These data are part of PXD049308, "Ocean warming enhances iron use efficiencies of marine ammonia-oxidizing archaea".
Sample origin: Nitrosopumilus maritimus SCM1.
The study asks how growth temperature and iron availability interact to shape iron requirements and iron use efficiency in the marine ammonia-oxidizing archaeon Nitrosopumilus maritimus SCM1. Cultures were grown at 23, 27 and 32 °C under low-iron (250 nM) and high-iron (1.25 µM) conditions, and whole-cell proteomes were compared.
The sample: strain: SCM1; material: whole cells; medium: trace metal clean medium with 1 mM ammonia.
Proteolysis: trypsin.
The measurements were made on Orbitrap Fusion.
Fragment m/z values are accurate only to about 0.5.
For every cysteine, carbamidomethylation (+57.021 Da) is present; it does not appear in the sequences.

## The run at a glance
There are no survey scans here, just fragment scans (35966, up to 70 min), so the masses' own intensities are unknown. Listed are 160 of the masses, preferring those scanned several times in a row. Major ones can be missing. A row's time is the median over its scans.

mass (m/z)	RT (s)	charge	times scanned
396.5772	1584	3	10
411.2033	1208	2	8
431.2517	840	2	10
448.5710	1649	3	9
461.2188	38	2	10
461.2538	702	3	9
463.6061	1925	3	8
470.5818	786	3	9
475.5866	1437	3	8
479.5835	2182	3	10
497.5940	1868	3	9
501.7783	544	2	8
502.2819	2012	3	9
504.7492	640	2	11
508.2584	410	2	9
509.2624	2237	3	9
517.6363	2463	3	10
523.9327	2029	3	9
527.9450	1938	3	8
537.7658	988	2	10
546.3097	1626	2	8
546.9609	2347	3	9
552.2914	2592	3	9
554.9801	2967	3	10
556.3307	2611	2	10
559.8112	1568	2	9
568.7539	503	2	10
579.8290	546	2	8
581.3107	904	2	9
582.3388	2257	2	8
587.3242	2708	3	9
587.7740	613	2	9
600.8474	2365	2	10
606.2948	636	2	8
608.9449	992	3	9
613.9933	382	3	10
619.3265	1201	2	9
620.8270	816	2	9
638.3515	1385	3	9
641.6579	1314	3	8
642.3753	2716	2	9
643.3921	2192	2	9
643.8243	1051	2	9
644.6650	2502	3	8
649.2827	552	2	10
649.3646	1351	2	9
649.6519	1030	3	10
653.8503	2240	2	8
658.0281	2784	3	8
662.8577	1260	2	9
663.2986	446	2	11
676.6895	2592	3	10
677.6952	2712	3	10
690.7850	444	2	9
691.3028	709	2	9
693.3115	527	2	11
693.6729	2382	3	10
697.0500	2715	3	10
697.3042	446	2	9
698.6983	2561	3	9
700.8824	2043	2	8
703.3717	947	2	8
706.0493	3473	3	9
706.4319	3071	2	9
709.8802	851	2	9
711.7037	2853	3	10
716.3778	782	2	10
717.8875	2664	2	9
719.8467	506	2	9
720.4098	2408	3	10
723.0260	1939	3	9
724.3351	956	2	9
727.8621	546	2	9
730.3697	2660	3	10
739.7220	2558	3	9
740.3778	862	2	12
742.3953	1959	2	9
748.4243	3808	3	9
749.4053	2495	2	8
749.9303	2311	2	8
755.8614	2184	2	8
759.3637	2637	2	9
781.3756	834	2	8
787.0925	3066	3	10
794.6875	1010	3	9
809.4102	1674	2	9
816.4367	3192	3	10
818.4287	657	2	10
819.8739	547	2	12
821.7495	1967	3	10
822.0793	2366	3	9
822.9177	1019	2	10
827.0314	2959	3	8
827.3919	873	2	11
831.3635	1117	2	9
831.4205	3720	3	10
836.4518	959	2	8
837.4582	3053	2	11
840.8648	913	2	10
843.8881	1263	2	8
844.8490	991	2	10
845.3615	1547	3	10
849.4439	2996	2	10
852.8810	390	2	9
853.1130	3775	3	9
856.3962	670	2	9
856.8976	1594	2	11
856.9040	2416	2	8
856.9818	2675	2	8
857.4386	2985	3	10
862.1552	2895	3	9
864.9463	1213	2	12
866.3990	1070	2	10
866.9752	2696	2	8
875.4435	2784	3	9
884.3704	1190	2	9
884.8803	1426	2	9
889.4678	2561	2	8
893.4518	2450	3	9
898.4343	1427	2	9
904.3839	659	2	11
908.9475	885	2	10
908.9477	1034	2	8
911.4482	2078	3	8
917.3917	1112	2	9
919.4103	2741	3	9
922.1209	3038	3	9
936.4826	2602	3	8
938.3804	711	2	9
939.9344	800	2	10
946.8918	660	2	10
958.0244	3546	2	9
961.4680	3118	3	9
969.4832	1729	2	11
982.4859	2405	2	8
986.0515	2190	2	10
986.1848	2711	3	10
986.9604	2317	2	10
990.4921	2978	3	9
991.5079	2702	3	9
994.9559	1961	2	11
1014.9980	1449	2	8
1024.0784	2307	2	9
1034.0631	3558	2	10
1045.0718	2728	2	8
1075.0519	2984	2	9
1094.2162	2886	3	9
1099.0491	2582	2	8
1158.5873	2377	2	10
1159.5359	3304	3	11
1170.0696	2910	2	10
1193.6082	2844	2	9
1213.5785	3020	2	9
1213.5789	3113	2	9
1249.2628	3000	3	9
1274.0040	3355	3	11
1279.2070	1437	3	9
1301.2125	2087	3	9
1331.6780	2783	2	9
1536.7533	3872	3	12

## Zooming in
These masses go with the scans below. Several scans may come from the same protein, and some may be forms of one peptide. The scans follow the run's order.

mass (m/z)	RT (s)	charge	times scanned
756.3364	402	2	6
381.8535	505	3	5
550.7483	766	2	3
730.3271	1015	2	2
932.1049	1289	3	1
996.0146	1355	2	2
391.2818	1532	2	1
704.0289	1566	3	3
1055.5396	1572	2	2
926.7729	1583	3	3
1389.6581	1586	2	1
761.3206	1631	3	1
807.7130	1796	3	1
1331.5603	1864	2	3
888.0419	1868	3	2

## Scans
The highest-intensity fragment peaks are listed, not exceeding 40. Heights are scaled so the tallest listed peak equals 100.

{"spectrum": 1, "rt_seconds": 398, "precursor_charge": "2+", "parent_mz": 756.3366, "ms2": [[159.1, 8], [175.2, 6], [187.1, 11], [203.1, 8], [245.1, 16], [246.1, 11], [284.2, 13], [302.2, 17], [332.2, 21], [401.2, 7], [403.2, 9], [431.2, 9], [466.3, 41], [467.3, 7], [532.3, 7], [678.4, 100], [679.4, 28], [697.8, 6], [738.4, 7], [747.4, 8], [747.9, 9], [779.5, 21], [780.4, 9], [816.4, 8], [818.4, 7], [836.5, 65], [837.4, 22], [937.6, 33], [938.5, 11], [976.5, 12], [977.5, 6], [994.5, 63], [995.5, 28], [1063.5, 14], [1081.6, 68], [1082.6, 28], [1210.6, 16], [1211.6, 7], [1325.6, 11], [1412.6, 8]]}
Fragment ions: y1 (175.2); y4 (466.3); y6 (678.4); y7 (779.5); y8 (836.5); y9 (937.6); y10 (994.5); y11 (1081.6); y12 (1210.6); y13 (1325.6); y14 (1412.6); b2 (187.1); b3 (302.2); b4 (431.2); y8-18 (818.4); y10-18 (976.5); y11-18 (1063.5); y11-18^2 (532.3); y14-18^2 (697.8); b3-18 (284.2); b9-18 (816.4); a2 (159.1); a4 (403.2); p-18^2 (747.4); y4 13C (467.3); y6 13C (679.4); y7 13C (780.4); y8 13C (837.4); y9 13C (938.5); y10 13C (995.5); y11 13C (1082.6); y12 13C (1211.6)
ID: VSDESGTGTPDGYAR
Confidence: near certain, 99%
Protein: Sulfite reductase (Ferredoxin) (Nmar_0679, A9A486)

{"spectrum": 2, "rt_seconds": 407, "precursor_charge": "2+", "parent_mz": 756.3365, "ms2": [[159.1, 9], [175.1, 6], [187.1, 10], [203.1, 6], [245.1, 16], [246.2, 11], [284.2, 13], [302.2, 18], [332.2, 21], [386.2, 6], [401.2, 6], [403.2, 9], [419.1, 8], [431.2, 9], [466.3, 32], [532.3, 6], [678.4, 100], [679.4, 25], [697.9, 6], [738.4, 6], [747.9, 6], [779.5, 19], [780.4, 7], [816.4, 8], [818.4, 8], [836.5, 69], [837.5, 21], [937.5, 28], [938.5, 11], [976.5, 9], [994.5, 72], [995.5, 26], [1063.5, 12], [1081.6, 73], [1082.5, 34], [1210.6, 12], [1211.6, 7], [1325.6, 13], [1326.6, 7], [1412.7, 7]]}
Same precursor as scan 1 and at about the same time. The peaks in common include that scan's y7, y8, y9, y10, y11, y12, y13 and y14.
Fragment ions: y1 (175.1); y2 (246.2); y4 (466.3); y6 (678.4); y7 (779.5); y8 (836.5); y9 (937.5); y10 (994.5); y11 (1081.6); y12 (1210.6); y13 (1325.6); y14 (1412.7); b2 (187.1); b3 (302.2); b4 (431.2); y8-18 (818.4); y10-18 (976.5); y11-18 (1063.5); y11-18^2 (532.3); y14-18^2 (697.9); b3-18 (284.2); b9-18 (816.4); a2 (159.1); a4 (403.2); y6 13C (679.4); y7 13C (780.4); y8 13C (837.5); y9 13C (938.5); y10 13C (995.5); y11 13C (1082.5); y12 13C (1211.6); y13 13C (1326.6)
ID: VSDESGTGTPDGYAR
Confidence: near certain, 99%
Protein: Sulfite reductase (Ferredoxin) (Nmar_0679, A9A486)

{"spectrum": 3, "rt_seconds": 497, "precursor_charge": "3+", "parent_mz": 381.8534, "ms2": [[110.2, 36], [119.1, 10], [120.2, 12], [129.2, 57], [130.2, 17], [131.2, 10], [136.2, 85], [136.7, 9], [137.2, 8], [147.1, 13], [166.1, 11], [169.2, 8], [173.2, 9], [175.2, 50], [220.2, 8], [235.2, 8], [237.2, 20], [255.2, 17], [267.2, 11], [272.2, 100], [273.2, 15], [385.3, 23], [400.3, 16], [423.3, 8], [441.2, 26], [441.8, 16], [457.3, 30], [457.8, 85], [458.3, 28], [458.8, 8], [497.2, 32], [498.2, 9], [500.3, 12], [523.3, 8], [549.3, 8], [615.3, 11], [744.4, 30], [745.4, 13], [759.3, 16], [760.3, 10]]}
Fragment ions: y1 (175.2); y2 (272.2); y2^2 (136.7); y3 (385.3); y4 (500.3); y5 (615.3); y6 (744.4); y7^2 (441.2); b3 (400.3); b6 (759.3); y2-17 (255.2); a2 (235.2); Imm-H (110.2); Imm-Y (136.2); y6 13C (745.4); b6 13C (760.3)
ID: YVHEDDLPR
Confidence: near certain, 99%
Protein: Sulfite reductase (Ferredoxin) (Nmar_0679, A9A486)

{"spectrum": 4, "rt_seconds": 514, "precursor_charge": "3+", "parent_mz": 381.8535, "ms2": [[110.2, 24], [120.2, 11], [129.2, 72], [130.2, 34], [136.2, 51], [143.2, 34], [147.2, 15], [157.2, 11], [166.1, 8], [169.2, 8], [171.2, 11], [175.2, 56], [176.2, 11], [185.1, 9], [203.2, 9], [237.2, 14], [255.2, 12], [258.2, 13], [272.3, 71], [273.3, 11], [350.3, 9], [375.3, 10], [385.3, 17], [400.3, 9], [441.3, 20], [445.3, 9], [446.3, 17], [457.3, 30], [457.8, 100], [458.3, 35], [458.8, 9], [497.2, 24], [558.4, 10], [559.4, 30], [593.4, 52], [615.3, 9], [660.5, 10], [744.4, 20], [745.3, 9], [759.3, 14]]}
Same precursor as scan 3 and at about the same time. The peaks in common include that scan's b3, b6, y1, y2, y3, y5, y6 and y7^2.
Fragment ions: y1 (175.2); y2 (272.3); y3 (385.3); y5 (615.3); y6 (744.4); y7^2 (441.3); b3 (400.3); b6 (759.3); y1-18 (157.2); y2-17 (255.2); Imm-H (110.2); Imm-Y (136.2); y6 13C (745.3)
ID: YVHEDDLPR
Confidence: near certain, 99%
Protein: Sulfite reductase (Ferredoxin) (Nmar_0679, A9A486)

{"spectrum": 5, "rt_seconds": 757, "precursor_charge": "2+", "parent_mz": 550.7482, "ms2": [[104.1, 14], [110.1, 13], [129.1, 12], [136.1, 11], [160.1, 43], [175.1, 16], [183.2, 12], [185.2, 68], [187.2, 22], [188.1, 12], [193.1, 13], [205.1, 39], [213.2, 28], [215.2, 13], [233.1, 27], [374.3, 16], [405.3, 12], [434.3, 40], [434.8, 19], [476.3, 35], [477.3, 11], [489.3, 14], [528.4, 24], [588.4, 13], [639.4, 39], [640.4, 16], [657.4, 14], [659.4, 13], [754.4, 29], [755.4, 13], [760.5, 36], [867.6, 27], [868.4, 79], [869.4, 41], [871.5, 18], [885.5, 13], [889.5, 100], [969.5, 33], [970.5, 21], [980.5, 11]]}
Fragment ions: y1 (175.1); y3 (405.3); y4 (476.3); y5 (639.4); y6 (754.4); y7 (868.4); y7^2 (434.8); y8 (969.5); b2 (233.1); b2-18 (215.2); a2 (205.1); Imm-Y (136.1); y4 13C (477.3); y5 13C (640.4); y6 13C (755.4); y7 13C (869.4); y8 13C (970.5)
ID: MTNDYAMVR
Confidence: near certain, 99%
Protein: Sulfite reductase (Ferredoxin) (Nmar_0679, A9A486)

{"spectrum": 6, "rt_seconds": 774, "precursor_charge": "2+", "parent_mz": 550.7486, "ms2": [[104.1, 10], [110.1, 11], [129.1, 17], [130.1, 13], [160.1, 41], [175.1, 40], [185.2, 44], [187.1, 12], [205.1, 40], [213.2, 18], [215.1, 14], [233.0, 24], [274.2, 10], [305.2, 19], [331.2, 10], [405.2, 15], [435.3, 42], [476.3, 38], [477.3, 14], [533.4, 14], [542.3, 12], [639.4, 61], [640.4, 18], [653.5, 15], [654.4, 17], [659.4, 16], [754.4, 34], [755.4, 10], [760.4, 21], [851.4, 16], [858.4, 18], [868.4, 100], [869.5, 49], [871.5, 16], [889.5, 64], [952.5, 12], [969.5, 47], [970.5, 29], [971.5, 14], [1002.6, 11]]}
Same precursor as scan 5 and at about the same time. Shared peaks include scan 5's b2, y1, y3, y4, y5, y6, y7 and y8.
Fragment ions: y1 (175.1); y2 (274.2); y3 (405.2); y4 (476.3); y5 (639.4); y6 (754.4); y7 (868.4); y8 (969.5); b2 (233.0); y7-17 (851.4); y8-17 (952.5); b2-18 (215.1); a2 (205.1); y4 13C (477.3); y5 13C (640.4); y6 13C (755.4); y7 13C (869.5); y8 13C (970.5)
ID: MTNDYAMVR
Confidence: near certain, 99%
Protein: Sulfite reductase (Ferredoxin) (Nmar_0679, A9A486)

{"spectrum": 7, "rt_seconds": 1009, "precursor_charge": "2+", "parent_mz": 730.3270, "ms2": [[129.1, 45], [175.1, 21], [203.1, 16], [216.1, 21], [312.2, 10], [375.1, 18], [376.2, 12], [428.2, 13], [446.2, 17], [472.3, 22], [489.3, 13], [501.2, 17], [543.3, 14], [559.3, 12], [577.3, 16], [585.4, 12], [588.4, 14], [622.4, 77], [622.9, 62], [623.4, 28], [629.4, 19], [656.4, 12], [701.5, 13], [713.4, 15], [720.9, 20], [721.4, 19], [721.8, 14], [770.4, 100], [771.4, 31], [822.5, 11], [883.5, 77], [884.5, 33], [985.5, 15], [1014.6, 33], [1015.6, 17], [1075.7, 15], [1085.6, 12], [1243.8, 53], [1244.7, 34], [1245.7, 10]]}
Fragment ions: y2 (312.2); y3 (472.3); y4 (585.4); y5 (713.4); y6 (770.4); y7 (883.5); y8 (1014.6); y9 (1085.6); y9^2 (543.3); y11^2 (629.4); b2 (203.1); b4 (375.1); b5 (446.2); b6 (577.3); b5-18 (428.2); b6-18 (559.3); a2 or y1 (175.1); p-18^2 (721.4); y6 13C (771.4); y7 13C (884.5); y8 13C (1015.6)
ID: SDGDAMLGQICHR
Confidence: near certain, 99%
Protein: Sulfite reductase (Ferredoxin) (Nmar_0679, A9A486)

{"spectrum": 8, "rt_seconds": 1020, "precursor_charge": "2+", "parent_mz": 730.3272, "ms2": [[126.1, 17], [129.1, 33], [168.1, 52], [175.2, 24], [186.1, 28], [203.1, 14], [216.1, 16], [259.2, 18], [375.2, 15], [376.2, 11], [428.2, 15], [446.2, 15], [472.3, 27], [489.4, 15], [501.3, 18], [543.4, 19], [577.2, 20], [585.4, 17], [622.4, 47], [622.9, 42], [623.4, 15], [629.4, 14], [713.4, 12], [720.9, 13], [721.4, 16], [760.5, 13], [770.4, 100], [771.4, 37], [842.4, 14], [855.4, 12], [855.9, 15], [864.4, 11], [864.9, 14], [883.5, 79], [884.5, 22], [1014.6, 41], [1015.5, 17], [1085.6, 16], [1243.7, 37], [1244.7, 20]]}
The same precursor as scan 7 and at about the same time. Shared peaks include scan 7's y4, y5, y6, y7, y8, y9, y9^2 and y11^2.
Fragment ions: y3 (472.3); y4 (585.4); y5 (713.4); y6 (770.4); y7 (883.5); y8 (1014.6); y9 (1085.6); y9^2 (543.4); y11^2 (629.4); b2 (203.1); b4 (375.2); b5 (446.2); b6 (577.2); b2-17 (186.1); b5-18 (428.2); y1 or a2 (175.2); p-18^2 (721.4); y6 13C (771.4); y7 13C (884.5); y8 13C (1015.5)
ID: SDGDAMLGQICHR
Confidence: near certain, 99%
Protein: Sulfite reductase (Ferredoxin) (Nmar_0679, A9A486)

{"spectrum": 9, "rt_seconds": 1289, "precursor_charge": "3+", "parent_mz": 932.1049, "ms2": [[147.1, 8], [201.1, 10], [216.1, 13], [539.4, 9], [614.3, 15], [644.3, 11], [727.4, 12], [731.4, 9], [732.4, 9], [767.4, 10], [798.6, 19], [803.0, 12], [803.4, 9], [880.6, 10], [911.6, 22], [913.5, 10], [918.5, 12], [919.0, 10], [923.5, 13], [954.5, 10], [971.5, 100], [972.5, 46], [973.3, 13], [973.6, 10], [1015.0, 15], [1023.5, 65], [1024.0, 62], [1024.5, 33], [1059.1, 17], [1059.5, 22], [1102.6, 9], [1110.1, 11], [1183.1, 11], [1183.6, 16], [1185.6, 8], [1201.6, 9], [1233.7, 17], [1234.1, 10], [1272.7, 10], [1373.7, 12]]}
Fragment ions: y5 (614.3); y6 (727.4); y7 (798.6); y8 (911.6); y10 (1185.6); y11 (1272.7); y12 (1373.7); y17^2 (918.5); y19^2 (1023.5); y20^2 (1059.1); y22^2 (1183.1); y23^2 (1233.7); b3 (216.1); b8-18 (731.4); b8-17 (732.4)
ID: SGALTM[Oxidation]TAPIGCSGTTSCNLALTNSHR
Confidence: near certain, 99%
Protein: Sulfite reductase (Ferredoxin) (Nmar_0679, A9A486)

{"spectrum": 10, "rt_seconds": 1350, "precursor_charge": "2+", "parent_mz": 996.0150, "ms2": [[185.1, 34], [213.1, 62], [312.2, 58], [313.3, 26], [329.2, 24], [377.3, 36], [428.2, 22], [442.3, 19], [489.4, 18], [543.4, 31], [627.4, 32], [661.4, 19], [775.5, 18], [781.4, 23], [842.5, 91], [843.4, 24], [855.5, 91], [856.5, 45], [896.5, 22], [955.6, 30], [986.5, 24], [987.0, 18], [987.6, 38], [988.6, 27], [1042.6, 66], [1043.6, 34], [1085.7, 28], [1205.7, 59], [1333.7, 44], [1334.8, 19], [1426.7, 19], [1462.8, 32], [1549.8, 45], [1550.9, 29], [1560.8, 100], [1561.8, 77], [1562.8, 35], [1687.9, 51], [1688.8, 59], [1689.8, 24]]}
Fragment ions: y3 (377.3); y5 (627.4); y8 (842.5); y9 (955.6); y10 (1042.6); y11 (1205.7); y12 (1333.7); y13 (1462.8); y14 (1549.8); y14^2 (775.5); b3 (329.2); b4 (442.3); b3-17 (312.2); p-18^2 (987.0); y8 13C (843.4); y10 13C (1043.6); y12 13C (1334.8); y14 13C (1550.9)
ID: LSQLSEQYSIGSAHITTR
Confidence: near certain, 99%
Protein: Sulfite reductase (Ferredoxin) (Nmar_0679, A9A486)

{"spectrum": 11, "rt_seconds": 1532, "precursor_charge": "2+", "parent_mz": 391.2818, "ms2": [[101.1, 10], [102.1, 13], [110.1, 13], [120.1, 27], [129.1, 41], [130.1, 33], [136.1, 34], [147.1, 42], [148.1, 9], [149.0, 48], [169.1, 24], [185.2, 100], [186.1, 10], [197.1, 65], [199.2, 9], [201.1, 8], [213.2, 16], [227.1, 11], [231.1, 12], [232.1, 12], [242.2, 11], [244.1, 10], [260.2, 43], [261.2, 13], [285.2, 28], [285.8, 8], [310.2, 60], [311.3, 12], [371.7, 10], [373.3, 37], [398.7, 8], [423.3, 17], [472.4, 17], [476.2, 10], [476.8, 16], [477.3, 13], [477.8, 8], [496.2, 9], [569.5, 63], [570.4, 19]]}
Fragment ions: y1 (147.1); y2 (260.2); y3 (373.3); y4 (472.4); y5 (569.5); y5^2 (285.2); b2 (213.2); b3 (310.2); y1-18 (129.1); y2-18 (242.2); a2 (185.2); y5 13C (570.4)
ID: VLPVILK
Confidence: near certain, 99%
Protein: Sulfite reductase (Ferredoxin) (Nmar_0679, A9A486)

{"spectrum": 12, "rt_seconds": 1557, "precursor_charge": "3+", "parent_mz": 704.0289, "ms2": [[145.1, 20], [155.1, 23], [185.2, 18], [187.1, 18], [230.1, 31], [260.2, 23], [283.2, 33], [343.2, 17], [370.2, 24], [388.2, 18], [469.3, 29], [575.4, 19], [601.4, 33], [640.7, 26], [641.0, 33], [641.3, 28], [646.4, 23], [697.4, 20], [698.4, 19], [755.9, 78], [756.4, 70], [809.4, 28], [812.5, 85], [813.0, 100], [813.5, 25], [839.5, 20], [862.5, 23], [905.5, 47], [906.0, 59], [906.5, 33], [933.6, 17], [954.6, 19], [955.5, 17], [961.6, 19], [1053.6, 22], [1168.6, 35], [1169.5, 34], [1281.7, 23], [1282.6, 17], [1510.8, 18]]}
Fragment ions: y2 (260.2); y5 (601.4); y7 (839.5); y8 (954.6); y9 (1053.6); y10 (1168.6); y11 (1281.7); y11^2 (641.3); y13 (1510.8); y14^2 (812.5); y16^2 (905.5); b4 (388.2); b2-18 (155.1); b3-18 (283.2); b4-18 (370.2); b5-18 (469.3); a2 (145.1); y11 13C (1282.6)
ID: ATQSVITQLDVDHTPDEIK
Confidence: near certain, 99%
Protein: Sulfite reductase (Ferredoxin) (Nmar_0679, A9A486)

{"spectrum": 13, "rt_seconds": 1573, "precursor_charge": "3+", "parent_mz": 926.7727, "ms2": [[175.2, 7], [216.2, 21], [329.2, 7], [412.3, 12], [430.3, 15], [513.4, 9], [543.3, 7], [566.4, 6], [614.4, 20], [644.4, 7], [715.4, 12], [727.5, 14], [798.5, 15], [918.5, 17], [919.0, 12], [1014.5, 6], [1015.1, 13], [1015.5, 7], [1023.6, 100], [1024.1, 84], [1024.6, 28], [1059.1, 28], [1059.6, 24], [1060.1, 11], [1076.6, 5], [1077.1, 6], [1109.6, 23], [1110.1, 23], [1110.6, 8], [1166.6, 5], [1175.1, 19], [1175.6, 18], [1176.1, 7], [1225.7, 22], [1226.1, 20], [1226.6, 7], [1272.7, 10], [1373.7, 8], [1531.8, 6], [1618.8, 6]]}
Compared with scan 9, the neutral mass is about 16.00 Da lighter. The peaks in common include that scan's y5, y6, y7, y11, y12, y17^2, y19^2 and y20^2. Moved by the same mass, divided by the ion's charge: that scan's y22^2 to 1175.1, y23^2 to 1225.7.
Fragment ions: y1 (175.2); y4 (513.4); y5 (614.4); y6 (727.5); y7 (798.5); y11 (1272.7); y12 (1373.7); y14 (1531.8); y15 (1618.8); y17^2 (918.5); y19^2 (1023.6); y20^2 (1059.1); y21^2 (1109.6); y22^2 (1175.1); y23^2 (1225.7); b3 (216.2); b4 (329.2); b5 (430.3); y19-18^2 (1014.5); b5-18 (412.3); b6-18 (543.3); b8-18 (715.4)
ID: SGALTMTAPIGCSGTTSCNLALTNSHR
Confidence: near certain, 99%
Protein: Sulfite reductase (Ferredoxin) (Nmar_0679, A9A486)

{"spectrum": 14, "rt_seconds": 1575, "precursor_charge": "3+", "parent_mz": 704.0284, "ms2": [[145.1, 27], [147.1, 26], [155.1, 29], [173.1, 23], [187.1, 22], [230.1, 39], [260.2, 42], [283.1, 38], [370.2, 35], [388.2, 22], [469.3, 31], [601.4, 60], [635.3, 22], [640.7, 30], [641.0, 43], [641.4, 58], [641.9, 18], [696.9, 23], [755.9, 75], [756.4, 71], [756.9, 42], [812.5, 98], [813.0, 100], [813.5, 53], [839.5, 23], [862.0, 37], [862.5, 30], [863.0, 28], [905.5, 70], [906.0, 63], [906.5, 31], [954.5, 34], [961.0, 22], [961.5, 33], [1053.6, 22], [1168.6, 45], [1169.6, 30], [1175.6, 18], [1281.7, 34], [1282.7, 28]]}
Same precursor as scan 12 and at about the same time. Shared peaks include that scan's y7, y8, y9, y10, y11, y11^2, y14^2 and y16^2.
Fragment ions: y1 (147.1); y2 (260.2); y5 (601.4); y7 (839.5); y8 (954.5); y9 (1053.6); y10 (1168.6); y11 (1281.7); y11^2 (641.4); y14^2 (812.5); y16^2 (905.5); b2 (173.1); b4 (388.2); b2-18 (155.1); b4-18 (370.2); b5-18 (469.3); a2 (145.1); y10 13C (1169.6); y11 13C (1282.7)
ID: ATQSVITQLDVDHTPDEIK
Confidence: near certain, 99%
Protein: Sulfite reductase (Ferredoxin) (Nmar_0679, A9A486)

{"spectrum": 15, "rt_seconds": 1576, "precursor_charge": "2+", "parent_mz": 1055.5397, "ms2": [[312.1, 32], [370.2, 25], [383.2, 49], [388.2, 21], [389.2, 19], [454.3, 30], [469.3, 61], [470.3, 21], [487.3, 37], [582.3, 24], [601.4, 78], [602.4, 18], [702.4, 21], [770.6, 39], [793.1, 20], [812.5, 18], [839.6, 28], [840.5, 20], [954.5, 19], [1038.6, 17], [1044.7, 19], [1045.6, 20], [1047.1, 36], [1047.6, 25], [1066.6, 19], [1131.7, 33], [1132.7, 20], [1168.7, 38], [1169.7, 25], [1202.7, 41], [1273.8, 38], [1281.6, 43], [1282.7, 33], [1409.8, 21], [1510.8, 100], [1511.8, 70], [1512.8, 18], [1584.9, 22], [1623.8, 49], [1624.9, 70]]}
The same neutral mass as scan 12, at another charge and at about the same time. Shared peaks include scan 12's b4, y5, y7, y8, y10, y11 and y13.
Fragment ions: y5 (601.4); y6 (702.4); y7 (839.6); y8 (954.5); y10 (1168.7); y11 (1281.6); y12 (1409.8); y13 (1510.8); y14 (1623.8); b4 (388.2); b5 (487.3); b4-18 (370.2); b5-18 (469.3); b6-18 (582.3); b8-17 or y14^2 (812.5); y5 13C (602.4); y7 13C (840.5); y10 13C (1169.7); y11 13C (1282.7); y13 13C (1511.8)
ID: ATQSVITQLDVDHTPDEIK
Confidence: near certain, 99%
Protein: Sulfite reductase (Ferredoxin) (Nmar_0679, A9A486)

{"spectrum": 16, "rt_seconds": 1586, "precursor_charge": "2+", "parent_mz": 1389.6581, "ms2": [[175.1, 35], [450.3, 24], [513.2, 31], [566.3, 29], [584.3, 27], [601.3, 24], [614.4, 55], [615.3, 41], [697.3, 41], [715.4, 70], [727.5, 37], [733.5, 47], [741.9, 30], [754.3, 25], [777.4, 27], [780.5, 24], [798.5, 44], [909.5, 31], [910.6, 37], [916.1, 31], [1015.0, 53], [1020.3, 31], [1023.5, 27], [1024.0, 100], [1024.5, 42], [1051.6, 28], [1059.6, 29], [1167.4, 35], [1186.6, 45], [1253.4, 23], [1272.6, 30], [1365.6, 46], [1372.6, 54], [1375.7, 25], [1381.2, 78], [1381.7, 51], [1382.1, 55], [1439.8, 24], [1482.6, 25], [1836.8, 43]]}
The same neutral mass as scan 13, in a different charge state and at about the same time. Recurring here: that scan's y1, y4, y5, y6, y7, y11 and y19^2.
Fragment ions: y1 (175.1); y4 (513.2); y5 (614.4); y6 (727.5); y7 (798.5); y11 (1272.6); y19^2 (1023.5); b8 (733.5); y7-18 (780.5); b8-18 (715.4)
ID: SGALTMTAPIGCSGTTSCNLALTNSHR
Confidence: very likely, 90%
Protein: Sulfite reductase (Ferredoxin) (Nmar_0679, A9A486)

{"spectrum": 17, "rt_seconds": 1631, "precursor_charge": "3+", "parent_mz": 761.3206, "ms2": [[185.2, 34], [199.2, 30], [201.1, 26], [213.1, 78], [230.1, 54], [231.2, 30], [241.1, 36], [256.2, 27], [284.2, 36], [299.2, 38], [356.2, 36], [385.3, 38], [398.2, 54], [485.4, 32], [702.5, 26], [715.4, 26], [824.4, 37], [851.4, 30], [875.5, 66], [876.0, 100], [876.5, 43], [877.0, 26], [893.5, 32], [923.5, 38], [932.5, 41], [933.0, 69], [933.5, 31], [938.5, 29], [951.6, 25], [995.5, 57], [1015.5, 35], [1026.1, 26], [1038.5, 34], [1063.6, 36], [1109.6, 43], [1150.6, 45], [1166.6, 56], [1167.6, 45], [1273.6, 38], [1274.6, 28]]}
Fragment ions: y3 (385.3); y7 (851.4); y8 (938.5); y9 (995.5); y11 (1273.6); b14^2 (824.4); b6-18 (715.4); y11 13C (1274.6)
ID: EEDPDFYLDYGSDTSYHTK
Confidence: very likely, 90%
Protein: Sulfite reductase (Ferredoxin) (Nmar_0679, A9A486)

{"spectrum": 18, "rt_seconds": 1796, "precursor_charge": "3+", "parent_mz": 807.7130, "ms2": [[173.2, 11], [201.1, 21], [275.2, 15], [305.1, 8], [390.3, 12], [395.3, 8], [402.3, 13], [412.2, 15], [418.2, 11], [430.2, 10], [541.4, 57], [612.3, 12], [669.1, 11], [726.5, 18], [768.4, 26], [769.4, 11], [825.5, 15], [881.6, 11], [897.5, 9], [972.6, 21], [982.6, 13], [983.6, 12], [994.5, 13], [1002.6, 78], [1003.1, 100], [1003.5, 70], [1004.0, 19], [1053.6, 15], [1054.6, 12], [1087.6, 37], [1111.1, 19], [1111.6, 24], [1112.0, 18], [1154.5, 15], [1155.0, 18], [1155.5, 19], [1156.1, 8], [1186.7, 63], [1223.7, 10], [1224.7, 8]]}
Fragment ions: y8 (768.4); y9 (881.6); y10 (982.6); y11 (1053.6); y13 (1223.7); y20^2 (1002.6); y22^2 (1111.1); y23^2 (1155.0); b2 (201.1); b4 (418.2); a2 (173.2); a4 (390.3); y13^2 or b6-17 (612.3); y8 13C (769.4); y11 13C (1054.6); y13 13C (1224.7)
ID: ISGCPNSCGQHGIATIGFFGGGAR
Confidence: very likely, 90%
Protein: Sulfite reductase (Ferredoxin) (Nmar_0679, A9A486)

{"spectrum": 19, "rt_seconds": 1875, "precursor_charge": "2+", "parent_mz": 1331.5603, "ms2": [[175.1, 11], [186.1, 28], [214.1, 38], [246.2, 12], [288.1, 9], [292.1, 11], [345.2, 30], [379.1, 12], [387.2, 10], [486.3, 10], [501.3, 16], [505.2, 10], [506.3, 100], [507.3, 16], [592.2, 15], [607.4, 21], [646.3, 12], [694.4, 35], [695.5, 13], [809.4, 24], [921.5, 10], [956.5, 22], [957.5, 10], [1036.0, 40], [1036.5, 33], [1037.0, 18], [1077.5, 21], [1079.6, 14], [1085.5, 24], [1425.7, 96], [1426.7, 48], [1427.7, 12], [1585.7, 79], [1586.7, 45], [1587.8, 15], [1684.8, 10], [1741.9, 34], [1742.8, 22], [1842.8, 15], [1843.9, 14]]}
Fragment ions: y1 (175.1); y2 (246.2); y4 (506.3); y5 (607.4); y6 (694.4); y7 (809.4); y8 (956.5); y9 (1085.5); y12 (1425.7); y13 (1585.7); y14 (1684.8); y15 (1741.9); y16 (1842.8); y18^2 (1036.0); y19^2 (1079.6); b2 (214.1); b3 (345.2); b4 (505.2); b5 (592.2); b8 (921.5); b10 (1077.5); a2 (186.1); y4 13C (507.3); y6 13C (695.5); y8 13C (957.5); y12 13C (1426.7); y13 13C (1586.7); y15 13C (1742.8); y16 13C (1843.9)
ID: NVMCSPMTGVCPNEEFDSTPYAR
Confidence: near certain, 99%
Protein: Sulfite reductase (Ferredoxin) (Nmar_0679, A9A486)

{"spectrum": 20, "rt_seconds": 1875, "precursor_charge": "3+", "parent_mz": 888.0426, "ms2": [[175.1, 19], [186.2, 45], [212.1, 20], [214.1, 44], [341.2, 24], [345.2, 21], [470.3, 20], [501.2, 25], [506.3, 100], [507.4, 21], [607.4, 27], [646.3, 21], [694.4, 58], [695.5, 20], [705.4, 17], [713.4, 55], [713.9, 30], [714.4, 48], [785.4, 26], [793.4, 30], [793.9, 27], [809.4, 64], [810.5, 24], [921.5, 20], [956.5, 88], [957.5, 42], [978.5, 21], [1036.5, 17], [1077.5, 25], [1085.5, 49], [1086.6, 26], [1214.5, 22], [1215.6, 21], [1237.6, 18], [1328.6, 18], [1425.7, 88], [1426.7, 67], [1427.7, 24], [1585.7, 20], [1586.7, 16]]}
Same neutral mass as scan 19, in a different charge state and at about the same time. Recurring here: that scan's y4, y5, y6, y7, y8, y9, y12 and y13.
Fragment ions: y1 (175.1); y4 (506.3); y5 (607.4); y6 (694.4); y7 (809.4); y8 (956.5); y9 (1085.5); y10 (1214.5); y11 (1328.6); y12 (1425.7); y12^2 (713.4); y13 (1585.7); y13^2 (793.4); b2 (214.1); b3 (345.2); b8 (921.5); b9 (978.5); b10 (1077.5); b11 (1237.6); a2 (186.2); y4 13C (507.4); y6 13C (695.5); y7 13C (810.5); y8 13C (957.5); y9 13C (1086.6); y10 13C (1215.6); y12 13C (1426.7); y13 13C (1586.7)
ID: NVMCSPMTGVCPNEEFDSTPYAR
Confidence: near certain, 99%
Protein: Sulfite reductase (Ferredoxin) (Nmar_0679, A9A486)

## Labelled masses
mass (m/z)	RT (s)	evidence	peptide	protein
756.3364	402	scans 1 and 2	VSDESGTGTPDGYAR	Sulfite reductase (Ferredoxin) (A9A486)
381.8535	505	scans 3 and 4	YVHEDDLPR	Sulfite reductase (Ferredoxin) (A9A486)
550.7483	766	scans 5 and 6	MTNDYAMVR	Sulfite reductase (Ferredoxin) (A9A486)
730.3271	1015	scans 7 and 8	SDGDAMLGQICHR	Sulfite reductase (Ferredoxin) (A9A486)
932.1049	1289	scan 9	SGALTM[Oxidation]TAPIGCSGTTSCNLALTNSHR	Sulfite reductase (Ferredoxin) (A9A486)
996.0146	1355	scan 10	LSQLSEQYSIGSAHITTR	Sulfite reductase (Ferredoxin) (A9A486)
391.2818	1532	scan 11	VLPVILK	Sulfite reductase (Ferredoxin) (A9A486)
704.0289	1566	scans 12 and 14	ATQSVITQLDVDHTPDEIK	Sulfite reductase (Ferredoxin) (A9A486)
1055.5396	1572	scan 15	ATQSVITQLDVDHTPDEIK	Sulfite reductase (Ferredoxin) (A9A486)
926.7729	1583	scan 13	SGALTMTAPIGCSGTTSCNLALTNSHR	Sulfite reductase (Ferredoxin) (A9A486)
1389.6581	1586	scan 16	SGALTMTAPIGCSGTTSCNLALTNSHR	Sulfite reductase (Ferredoxin) (A9A486)
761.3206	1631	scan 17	EEDPDFYLDYGSDTSYHTK	Sulfite reductase (Ferredoxin) (A9A486)
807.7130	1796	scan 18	ISGCPNSCGQHGIATIGFFGGGAR	Sulfite reductase (Ferredoxin) (A9A486)
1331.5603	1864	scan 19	NVMCSPMTGVCPNEEFDSTPYAR	Sulfite reductase (Ferredoxin) (A9A486)
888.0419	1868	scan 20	NVMCSPMTGVCPNEEFDSTPYAR	Sulfite reductase (Ferredoxin) (A9A486)

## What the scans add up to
- Scans 1, 2, 3, 4, 5, 6, 7, 8, 9, 10, 11, 12, 13, 14, 15, 16, 17, 18, 19 and 20: 11 peptides of Sulfite reductase (Ferredoxin) (Nmar_0679, A9A486). These scans cover residues 60-68, 84-101, 138-160, 291-309, 314-328, 387-395, 408-434, 461-484, 501-513, 519-525 and 576-594 of its 602 residues.